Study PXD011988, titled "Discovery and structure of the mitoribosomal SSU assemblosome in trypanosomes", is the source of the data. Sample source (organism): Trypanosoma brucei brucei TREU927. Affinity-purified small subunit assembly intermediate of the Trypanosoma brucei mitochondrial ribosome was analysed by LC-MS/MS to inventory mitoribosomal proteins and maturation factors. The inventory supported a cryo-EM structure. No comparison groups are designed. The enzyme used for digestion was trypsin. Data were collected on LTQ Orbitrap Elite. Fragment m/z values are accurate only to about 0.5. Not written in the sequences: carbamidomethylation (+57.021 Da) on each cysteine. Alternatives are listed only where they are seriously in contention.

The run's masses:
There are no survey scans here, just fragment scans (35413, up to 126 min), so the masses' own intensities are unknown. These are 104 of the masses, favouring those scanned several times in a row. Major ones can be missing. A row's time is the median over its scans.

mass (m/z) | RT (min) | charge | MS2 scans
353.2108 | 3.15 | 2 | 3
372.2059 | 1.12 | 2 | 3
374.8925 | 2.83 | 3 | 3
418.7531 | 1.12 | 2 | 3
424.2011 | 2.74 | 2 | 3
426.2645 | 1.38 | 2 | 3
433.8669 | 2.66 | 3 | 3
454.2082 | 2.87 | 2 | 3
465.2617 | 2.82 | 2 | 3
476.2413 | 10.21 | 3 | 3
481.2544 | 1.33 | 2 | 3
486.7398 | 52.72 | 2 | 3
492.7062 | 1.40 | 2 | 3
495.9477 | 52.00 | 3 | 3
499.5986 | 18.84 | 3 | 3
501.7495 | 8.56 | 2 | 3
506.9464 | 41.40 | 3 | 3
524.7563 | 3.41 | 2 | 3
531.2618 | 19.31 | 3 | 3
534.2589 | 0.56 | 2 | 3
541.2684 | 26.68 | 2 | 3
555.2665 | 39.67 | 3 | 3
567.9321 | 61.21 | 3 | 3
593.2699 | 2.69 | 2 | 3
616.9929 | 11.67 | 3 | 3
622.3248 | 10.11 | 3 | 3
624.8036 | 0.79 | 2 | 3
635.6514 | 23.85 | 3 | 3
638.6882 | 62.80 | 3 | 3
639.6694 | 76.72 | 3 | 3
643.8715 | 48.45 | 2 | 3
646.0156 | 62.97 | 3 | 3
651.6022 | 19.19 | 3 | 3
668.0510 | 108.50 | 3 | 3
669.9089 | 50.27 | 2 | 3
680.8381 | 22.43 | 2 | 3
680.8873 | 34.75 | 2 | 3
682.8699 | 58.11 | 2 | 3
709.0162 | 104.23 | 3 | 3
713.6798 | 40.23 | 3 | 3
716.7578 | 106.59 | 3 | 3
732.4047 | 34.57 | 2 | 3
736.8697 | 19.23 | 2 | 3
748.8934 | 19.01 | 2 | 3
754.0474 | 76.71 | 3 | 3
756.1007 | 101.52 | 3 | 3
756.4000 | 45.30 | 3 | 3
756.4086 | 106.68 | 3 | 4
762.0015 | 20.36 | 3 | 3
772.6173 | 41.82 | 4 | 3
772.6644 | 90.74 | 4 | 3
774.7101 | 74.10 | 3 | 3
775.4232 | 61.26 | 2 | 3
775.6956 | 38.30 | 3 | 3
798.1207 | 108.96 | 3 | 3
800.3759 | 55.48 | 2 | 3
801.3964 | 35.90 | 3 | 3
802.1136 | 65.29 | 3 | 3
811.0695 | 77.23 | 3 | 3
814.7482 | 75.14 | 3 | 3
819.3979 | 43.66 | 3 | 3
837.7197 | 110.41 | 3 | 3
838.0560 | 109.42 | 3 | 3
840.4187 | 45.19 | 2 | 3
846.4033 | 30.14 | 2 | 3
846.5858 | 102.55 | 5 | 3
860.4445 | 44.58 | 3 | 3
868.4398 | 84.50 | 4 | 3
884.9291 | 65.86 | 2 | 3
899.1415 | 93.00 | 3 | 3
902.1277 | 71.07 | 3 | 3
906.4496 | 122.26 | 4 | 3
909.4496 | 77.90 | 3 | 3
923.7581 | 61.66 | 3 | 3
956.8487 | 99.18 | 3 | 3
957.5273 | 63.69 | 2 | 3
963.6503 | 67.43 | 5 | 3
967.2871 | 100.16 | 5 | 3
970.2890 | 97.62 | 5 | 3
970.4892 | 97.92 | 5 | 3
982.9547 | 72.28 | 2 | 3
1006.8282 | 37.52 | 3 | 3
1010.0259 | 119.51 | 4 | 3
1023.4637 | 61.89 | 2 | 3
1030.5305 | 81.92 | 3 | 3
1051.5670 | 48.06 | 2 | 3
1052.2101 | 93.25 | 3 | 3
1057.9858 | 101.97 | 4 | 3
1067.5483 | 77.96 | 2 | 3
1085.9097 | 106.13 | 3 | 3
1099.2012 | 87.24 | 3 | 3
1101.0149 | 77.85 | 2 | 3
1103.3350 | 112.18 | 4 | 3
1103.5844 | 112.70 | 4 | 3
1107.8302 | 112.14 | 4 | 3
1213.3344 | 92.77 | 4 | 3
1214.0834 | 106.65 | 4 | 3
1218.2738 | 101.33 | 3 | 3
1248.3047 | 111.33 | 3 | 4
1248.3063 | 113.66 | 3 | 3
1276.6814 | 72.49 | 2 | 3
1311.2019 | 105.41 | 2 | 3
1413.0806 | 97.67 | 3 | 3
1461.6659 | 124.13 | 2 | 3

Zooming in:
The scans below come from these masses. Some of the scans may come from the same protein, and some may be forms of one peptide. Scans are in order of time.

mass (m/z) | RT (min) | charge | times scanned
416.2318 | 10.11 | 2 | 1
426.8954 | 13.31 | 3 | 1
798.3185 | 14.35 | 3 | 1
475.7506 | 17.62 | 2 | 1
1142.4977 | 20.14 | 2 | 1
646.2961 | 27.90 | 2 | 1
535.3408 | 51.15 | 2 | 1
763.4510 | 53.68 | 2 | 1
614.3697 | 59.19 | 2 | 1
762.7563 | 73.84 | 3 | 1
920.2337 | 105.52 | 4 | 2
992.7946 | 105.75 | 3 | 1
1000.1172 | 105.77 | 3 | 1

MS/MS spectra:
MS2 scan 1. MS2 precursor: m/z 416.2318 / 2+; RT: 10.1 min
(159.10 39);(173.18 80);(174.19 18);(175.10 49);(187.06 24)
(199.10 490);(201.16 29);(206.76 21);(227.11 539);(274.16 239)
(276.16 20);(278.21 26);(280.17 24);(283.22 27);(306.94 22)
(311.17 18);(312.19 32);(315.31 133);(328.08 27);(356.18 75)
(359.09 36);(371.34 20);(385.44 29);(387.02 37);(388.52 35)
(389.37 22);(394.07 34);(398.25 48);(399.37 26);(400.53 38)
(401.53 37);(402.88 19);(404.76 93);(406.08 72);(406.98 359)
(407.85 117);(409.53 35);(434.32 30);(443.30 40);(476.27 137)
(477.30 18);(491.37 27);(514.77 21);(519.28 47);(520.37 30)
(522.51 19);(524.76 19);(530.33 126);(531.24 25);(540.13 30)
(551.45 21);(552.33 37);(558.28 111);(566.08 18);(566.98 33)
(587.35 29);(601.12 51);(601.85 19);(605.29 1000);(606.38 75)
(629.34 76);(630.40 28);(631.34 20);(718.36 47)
Best candidate: LLESDVR [99%]
Labelled peaks:
y1+	175.10
a2+	199.10
b2+	227.11
y2+	274.16
b3+	356.18
p-H2O++	406.98
b4+	443.30
y4+	476.27
y4+ iso1	477.30
a5+	530.33
b5+	558.28
y5-H2O+	587.35
y5+	605.29
y5+ iso1	606.38
a6+	629.34
y6+	718.36

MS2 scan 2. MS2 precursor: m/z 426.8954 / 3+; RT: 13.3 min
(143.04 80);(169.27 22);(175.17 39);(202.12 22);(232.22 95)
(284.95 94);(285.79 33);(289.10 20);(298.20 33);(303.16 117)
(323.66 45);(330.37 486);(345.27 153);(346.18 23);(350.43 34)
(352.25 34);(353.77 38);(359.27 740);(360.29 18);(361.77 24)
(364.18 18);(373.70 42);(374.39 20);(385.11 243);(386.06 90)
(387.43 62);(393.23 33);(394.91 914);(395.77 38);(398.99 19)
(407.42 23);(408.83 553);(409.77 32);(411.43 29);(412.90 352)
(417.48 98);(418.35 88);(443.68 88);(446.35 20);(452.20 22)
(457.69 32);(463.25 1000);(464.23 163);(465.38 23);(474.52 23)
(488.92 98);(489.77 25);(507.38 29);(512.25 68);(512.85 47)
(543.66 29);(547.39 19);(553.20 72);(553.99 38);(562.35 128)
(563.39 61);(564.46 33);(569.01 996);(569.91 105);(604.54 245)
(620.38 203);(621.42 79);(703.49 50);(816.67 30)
Best candidate: AAIHLGGPVCQR [99%]
Labelled peaks:
b2+	143.04
y1+	175.17
y3++	232.22
y2+	303.16
y5++	330.37
b4+	393.23
b9++	408.83
y8++	443.68
y3+	463.25
y3+ iso1	464.23
b10++	488.92
y9++	512.25
y4+	562.35
y10++	569.01
y11++	604.54
b7+	620.38
b7+ iso1	621.42

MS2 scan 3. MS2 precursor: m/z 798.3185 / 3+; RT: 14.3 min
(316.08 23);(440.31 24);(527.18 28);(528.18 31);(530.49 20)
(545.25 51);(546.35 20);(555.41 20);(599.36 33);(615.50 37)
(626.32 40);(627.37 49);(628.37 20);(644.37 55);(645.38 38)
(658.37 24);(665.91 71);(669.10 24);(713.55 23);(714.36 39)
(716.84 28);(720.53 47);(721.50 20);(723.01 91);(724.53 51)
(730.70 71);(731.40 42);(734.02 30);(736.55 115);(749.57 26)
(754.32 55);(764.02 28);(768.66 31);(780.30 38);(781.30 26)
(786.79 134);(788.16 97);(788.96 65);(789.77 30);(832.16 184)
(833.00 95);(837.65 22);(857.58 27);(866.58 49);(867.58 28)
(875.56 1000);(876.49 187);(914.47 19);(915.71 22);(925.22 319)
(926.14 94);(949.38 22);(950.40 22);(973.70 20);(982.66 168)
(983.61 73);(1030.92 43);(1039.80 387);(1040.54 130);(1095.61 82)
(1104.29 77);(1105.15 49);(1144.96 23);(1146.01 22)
Best candidate: DAENDVSSMNTHEGGEGDAASDGK [99%]
Labelled peaks:
b3+	316.08
b5-H2O+	527.18
b5-NH3+	528.18
b5+	545.25
b5+ iso1	546.35
y13++	615.50
b6-H2O+	626.32
b6+	644.37
y14++	665.91
y15++	723.01
b7+	731.40
y22+++	736.55
y16++	788.16
y17++	832.16
y18++	875.56
y19++	925.22
b9+	949.38
y20++	982.66
y21++	1039.80
b22++	1095.61

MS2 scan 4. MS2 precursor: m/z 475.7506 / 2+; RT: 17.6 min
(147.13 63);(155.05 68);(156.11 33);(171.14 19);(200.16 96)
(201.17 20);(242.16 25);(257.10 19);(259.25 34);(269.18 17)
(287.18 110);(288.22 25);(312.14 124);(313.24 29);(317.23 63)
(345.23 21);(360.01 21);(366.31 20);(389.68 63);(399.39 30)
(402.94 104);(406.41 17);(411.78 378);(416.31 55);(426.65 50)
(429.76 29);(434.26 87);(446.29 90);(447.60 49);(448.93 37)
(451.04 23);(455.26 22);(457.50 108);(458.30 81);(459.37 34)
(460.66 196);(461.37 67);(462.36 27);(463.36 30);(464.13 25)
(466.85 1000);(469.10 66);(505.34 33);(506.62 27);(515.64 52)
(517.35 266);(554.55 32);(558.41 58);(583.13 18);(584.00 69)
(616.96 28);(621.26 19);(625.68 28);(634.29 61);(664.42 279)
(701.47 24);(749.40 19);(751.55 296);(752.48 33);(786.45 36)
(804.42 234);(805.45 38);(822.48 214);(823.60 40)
Best candidate: GAASFAEGIK [99%]
Labelled peaks:
y1+	147.13
b3+	200.16
b4-H2O+	269.18
b4+	287.18
y3+	317.23
y8-H2O++	402.94
y8++	411.78
b5-H2O+	416.31
b5+	434.26
y4+	446.29
p-H2O++	466.85
b6+	505.34
y5+	517.35
b7+	634.29
y6+	664.42
y7+	751.55
y7+ iso1	752.48
b9-H2O+	786.45
b9+	804.42
y8+	822.48
y8+ iso1	823.60

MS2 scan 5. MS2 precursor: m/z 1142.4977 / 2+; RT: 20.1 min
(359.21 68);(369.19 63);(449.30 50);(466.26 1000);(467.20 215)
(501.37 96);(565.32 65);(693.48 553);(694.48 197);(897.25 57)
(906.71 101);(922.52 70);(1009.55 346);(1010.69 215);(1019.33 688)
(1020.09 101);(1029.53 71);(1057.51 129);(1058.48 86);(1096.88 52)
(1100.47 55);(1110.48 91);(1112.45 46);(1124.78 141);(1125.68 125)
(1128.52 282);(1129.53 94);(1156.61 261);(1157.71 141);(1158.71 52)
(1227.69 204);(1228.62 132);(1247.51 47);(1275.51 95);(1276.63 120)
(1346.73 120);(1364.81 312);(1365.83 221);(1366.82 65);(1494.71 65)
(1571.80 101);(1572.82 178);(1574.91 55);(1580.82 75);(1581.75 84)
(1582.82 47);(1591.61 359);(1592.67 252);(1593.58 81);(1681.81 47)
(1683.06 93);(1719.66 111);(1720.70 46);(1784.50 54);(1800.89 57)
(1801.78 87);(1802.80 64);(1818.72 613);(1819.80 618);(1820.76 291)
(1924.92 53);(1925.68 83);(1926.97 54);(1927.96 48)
Best candidate: no peptide assigned

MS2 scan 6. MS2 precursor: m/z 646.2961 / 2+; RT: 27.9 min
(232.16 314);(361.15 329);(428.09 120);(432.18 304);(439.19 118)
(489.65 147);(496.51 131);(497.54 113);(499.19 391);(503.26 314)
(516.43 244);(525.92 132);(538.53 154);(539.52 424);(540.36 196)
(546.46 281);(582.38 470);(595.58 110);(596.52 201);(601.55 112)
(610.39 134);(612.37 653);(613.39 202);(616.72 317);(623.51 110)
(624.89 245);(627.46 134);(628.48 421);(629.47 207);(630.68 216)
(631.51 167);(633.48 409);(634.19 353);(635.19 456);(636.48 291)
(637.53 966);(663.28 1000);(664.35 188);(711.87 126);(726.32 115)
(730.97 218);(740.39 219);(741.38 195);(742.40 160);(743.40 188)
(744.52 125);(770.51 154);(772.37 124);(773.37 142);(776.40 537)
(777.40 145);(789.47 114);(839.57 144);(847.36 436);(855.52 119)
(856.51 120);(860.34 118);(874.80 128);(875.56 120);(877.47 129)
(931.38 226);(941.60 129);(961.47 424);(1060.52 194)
Best candidate: GAMANALCAAEGR [99%]
Labelled peaks:
y2+ or a3+	232.16
y3+	361.15
b5-NH3+	428.09
y4+	432.18
b6-NH3+	499.19
y5+	503.26
y11++	582.38
p-H2O++	637.53
y6+	663.28
y6+ iso1	664.35
b8-NH3+	772.37
y7+	776.40
y7+ iso1	777.40
b8+	789.47
y8+	847.36
b9+	860.34
b10+	931.38
y9+	961.47
b11+	1060.52

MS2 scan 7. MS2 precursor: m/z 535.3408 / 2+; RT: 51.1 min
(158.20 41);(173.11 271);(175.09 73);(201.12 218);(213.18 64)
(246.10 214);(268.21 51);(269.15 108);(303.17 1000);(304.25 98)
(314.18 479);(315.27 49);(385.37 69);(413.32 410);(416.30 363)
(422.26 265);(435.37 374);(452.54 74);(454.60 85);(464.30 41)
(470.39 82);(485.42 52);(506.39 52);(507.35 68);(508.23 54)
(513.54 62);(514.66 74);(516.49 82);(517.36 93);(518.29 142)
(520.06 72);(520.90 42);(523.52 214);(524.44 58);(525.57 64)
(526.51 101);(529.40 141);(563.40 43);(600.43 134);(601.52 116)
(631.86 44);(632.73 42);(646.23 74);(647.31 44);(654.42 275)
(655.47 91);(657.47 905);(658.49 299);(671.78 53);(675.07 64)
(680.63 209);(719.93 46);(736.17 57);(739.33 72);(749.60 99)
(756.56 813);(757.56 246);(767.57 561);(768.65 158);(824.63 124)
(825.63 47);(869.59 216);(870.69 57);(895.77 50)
Best candidate: SLIVGALLGAR [99%]
Labelled peaks:
y1-NH3+	158.20
a2+	173.11
y1+	175.09
b2+	201.12
y2+	246.10
y3+	303.17
b3+	314.18
a4+	385.37
b4+	413.32
y4+	416.30
y9++	435.37
b5+	470.39
p-H2O++	526.51
y5+	529.40
y6+	600.43
b7+	654.42
b7+ iso1	655.47
y7+	657.47
y7+ iso1	658.49
b8-H2O+	749.60
y8+	756.56
y8+ iso1	757.56
b8+	767.57
b8+ iso1	768.65
b9+	824.63
b9+ iso1	825.63
y9+	869.59
y9+ iso1	870.69

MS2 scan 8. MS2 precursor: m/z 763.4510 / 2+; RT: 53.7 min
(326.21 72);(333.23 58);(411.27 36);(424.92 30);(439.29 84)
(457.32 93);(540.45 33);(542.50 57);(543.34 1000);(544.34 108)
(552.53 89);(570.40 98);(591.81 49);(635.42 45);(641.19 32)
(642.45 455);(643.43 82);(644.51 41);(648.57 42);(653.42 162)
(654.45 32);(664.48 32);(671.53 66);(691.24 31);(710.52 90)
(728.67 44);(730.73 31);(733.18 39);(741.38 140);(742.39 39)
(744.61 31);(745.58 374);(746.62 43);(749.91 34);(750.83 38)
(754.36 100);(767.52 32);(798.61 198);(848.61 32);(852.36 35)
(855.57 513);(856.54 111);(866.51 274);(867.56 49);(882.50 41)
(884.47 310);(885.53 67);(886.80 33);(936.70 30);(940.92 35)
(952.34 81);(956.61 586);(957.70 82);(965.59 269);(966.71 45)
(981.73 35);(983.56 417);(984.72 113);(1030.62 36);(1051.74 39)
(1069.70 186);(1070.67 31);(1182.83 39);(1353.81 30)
Best candidate: ETLLLTGGVVPLSAR [99%]
Labelled peaks:
b3-H2O+	326.21
y3+	333.23
b4-H2O+	439.29
b4+	457.32
a5+	542.50
y5+	543.34
y5+ iso1	544.34
b5-H2O+	552.53
b5+	570.40
y6+	642.45
y13++	648.57
b6-H2O+	653.42
b6+	671.53
b7-H2O+	710.52
y7+	741.38
y7+ iso1	742.39
p-H2O++	754.36
b8-H2O+	767.52
y8+	798.61
y9+	855.57
y9+ iso1	856.54
b9-H2O+	866.51
b9-H2O+ iso1	867.56
b9+	884.47
b9+ iso1	885.53
y10+	956.61
y10+ iso1	957.70
b10-H2O+	965.59
b10-H2O+ iso1	966.71
b10+	983.56
b10+ iso1	984.72
y11-H2O+	1051.74
y11+	1069.70
y11+ iso1	1070.67
y12+	1182.83

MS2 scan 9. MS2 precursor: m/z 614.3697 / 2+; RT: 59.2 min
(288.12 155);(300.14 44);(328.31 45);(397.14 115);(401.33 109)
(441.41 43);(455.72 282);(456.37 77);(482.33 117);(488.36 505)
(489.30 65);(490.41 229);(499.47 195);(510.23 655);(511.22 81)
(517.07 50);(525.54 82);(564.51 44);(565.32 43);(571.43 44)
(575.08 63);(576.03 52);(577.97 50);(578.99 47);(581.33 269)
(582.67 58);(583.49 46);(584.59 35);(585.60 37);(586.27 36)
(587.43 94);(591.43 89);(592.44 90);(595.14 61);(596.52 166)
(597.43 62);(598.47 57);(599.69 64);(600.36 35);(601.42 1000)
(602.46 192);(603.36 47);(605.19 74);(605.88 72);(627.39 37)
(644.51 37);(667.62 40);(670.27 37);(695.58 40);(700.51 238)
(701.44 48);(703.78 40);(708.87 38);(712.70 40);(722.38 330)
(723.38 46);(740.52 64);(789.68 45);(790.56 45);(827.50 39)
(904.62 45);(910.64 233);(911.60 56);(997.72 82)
Best candidate: ETSPLVLSLLR [99%]
Labelled peaks:
y2+	288.12
b3-H2O+	300.14
b4-H2O+	397.14
y3+	401.33
y4+	488.36
y4+ iso1	489.30
y9-H2O++	490.41
y9++	499.47
b5-H2O+	510.23
b5-H2O+ iso1	511.22
y5+	601.42
y5+ iso1	602.46
b6+	627.39
y6+	700.51
y6+ iso1	701.44
b7-H2O+	722.38
b7-H2O+ iso1	723.38
b7+	740.52
b8+	827.50
y8+	910.64
y8+ iso1	911.60
y9+	997.72

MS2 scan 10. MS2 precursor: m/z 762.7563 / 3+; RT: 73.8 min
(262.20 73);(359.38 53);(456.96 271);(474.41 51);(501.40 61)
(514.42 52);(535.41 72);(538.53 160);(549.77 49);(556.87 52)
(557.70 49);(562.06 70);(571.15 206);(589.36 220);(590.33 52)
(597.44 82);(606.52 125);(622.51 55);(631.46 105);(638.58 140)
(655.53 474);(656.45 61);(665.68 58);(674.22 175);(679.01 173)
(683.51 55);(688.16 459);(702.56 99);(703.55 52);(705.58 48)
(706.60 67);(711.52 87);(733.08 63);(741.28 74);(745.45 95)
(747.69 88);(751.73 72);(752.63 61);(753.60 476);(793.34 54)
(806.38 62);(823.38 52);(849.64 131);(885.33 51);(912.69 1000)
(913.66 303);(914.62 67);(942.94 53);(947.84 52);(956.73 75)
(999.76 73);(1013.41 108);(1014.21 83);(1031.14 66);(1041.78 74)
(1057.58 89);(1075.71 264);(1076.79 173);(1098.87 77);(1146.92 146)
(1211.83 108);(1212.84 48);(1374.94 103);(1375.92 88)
Best candidate: YHGLVITQEVAYPLLDVLSR [99%]
Labelled peaks:
y2+	262.20
b8++ or y8++	456.96
y4+	474.41
y9++	538.53
b10-H2O++	562.06
b10++	571.15
y5+	589.36
y5+ iso1	590.33
b11-H2O++	597.44
b11++	606.52
a6+	655.53
b12-H2O++ or y12-H2O++	679.01
b6+	683.51
y12++ or b12++	688.16
y6+	702.56
y6+ iso1	703.55
b14++	793.34
b15++	849.64
y8+ or b8+	912.69
b17-H2O++	947.84
b18++	1013.41
b9+	1041.78
y9+	1075.71
y9+ iso1	1076.79
y10+	1146.92
b11+	1211.83
b11+ iso1	1212.84
y12+ or b12+	1374.94

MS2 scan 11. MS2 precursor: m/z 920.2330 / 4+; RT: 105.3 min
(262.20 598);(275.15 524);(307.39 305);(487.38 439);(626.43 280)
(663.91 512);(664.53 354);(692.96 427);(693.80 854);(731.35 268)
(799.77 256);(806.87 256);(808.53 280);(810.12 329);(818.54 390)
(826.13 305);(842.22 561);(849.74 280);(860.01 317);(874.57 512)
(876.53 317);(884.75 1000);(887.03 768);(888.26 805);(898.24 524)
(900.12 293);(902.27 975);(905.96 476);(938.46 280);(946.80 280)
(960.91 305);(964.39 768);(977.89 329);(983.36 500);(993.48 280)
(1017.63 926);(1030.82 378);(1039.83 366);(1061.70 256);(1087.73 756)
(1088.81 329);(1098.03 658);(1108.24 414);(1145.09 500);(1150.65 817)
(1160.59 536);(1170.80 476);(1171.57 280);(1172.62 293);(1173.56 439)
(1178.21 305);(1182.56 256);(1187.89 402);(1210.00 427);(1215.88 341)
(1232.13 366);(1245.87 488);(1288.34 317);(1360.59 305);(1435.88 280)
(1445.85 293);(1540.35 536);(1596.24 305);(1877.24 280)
Best candidate: IPISWLSATYDHVPLVTLALQVAQWSWNPPHH selected as M+1 [25%]; or IPISWLSATYDHVPLVTLALQVAQWSWN[Deamidated]PPHH [15%]; or IPISWLSATYDHVPLVTLALQ[Deamidated]VAQWSWNPPHH [10%]
Labelled peaks under the best match:
y2-H2O+	275.15
y4+	487.38
b12++	692.96
y7+	874.57
b17-H2O++	938.46
y25+++	960.91
b19++	1039.83
y19++	1098.03
b21++	1160.59
b22++	1210.00
y21++	1215.88
b26++	1445.85
b28++	1596.24

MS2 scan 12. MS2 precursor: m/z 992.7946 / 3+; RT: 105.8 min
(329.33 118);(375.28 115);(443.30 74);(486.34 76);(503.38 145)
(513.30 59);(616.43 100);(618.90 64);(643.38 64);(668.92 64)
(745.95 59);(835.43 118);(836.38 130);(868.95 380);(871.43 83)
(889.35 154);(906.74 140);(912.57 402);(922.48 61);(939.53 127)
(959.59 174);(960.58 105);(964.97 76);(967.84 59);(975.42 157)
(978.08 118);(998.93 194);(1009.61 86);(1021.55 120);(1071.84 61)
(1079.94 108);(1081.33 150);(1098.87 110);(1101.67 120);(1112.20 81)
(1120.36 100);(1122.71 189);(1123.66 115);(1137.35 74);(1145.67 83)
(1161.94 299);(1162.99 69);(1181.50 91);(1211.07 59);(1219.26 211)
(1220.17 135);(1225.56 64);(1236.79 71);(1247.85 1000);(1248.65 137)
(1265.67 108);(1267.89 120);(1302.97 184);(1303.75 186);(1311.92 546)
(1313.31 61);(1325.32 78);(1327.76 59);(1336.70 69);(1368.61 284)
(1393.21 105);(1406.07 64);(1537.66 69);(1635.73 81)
Best candidate: TNLLDMFADDEASCSAIYDDLLQSLR [90%]
Labelled peaks:
b3+	329.33
y3+	375.28
y4-NH3+	486.34
y4+	503.38
y5+	616.43
b12++	668.92
b7+	835.43
b16++	871.43
y8+	959.59
y8+ iso1	960.58
b18++	1009.61
b9+	1021.55
y19++	1071.84
y9+	1122.71
y9+ iso1	1123.66
b11+	1265.67
b12+	1336.70

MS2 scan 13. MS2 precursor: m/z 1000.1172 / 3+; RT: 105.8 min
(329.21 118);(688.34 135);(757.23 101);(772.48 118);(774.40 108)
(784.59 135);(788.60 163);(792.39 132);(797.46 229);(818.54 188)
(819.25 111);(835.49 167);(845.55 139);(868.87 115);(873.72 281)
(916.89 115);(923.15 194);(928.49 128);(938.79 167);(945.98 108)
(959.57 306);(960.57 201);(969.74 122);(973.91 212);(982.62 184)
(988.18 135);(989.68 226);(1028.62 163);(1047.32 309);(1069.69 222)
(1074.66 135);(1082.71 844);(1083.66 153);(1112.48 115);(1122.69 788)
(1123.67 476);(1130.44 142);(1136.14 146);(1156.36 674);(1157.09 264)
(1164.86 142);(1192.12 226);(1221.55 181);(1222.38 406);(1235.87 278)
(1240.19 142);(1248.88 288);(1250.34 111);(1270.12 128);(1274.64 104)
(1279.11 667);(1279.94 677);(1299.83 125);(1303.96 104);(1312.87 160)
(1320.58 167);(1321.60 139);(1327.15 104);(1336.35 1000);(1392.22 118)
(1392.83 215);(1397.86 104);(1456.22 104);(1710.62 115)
Best candidate: no reliable match

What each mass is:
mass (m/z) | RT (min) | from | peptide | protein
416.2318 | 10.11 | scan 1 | LLESDVR | ADP-ribosylglycohydrolase (Q382Z4)
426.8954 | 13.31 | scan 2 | AAIHLGGPVCQR | ADP-ribosylglycohydrolase (Q382Z4)
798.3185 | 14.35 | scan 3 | DAENDVSSMNTHEGGEGDAASDGK | Tb07.10C21.370
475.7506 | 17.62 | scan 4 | GAASFAEGIK | ADP-ribosylglycohydrolase (Q382Z4)
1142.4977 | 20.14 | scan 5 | unassigned | -
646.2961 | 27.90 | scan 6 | GAMANALCAAEGR | Tb07.10C21.370
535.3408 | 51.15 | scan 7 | SLIVGALLGAR | ADP-ribosylglycohydrolase (Q382Z4)
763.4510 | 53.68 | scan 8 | ETLLLTGGVVPLSAR | Tb07.10C21.370
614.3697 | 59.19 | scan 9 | ETSPLVLSLLR | Tb07.10C21.370
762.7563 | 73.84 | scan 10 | YHGLVITQEVAYPLLDVLSR | Tb07.10C21.370
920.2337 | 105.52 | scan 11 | IPISWLSATYDHVPLVTLALQVAQWSWNPPHH selected as M+1 (only a guess) | ADP-ribosylglycohydrolase (Q382Z4), if the peptide is right
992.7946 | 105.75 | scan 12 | TNLLDMFADDEASCSAIYDDLLQSLR | Tb07.10C21.370
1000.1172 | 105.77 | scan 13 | unassigned | -

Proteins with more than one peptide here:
- Scans 1, 2, 4 and 7: 4 peptides of ADP-ribosylglycohydrolase (Tb11.01.3710, Q382Z4). These scans cover residues 263-269 and 280-312 of its 349 residues. Scan 11 may belong here too.
- Scans 3, 6, 8, 9, 10 and 12: 6 peptides of Uncharacterized protein (Tb07.10C21.370, Q582H8). These scans cover residues 129-141, 159-173, 228-238, 406-431, 440-463 and 518-537 of its 666 residues.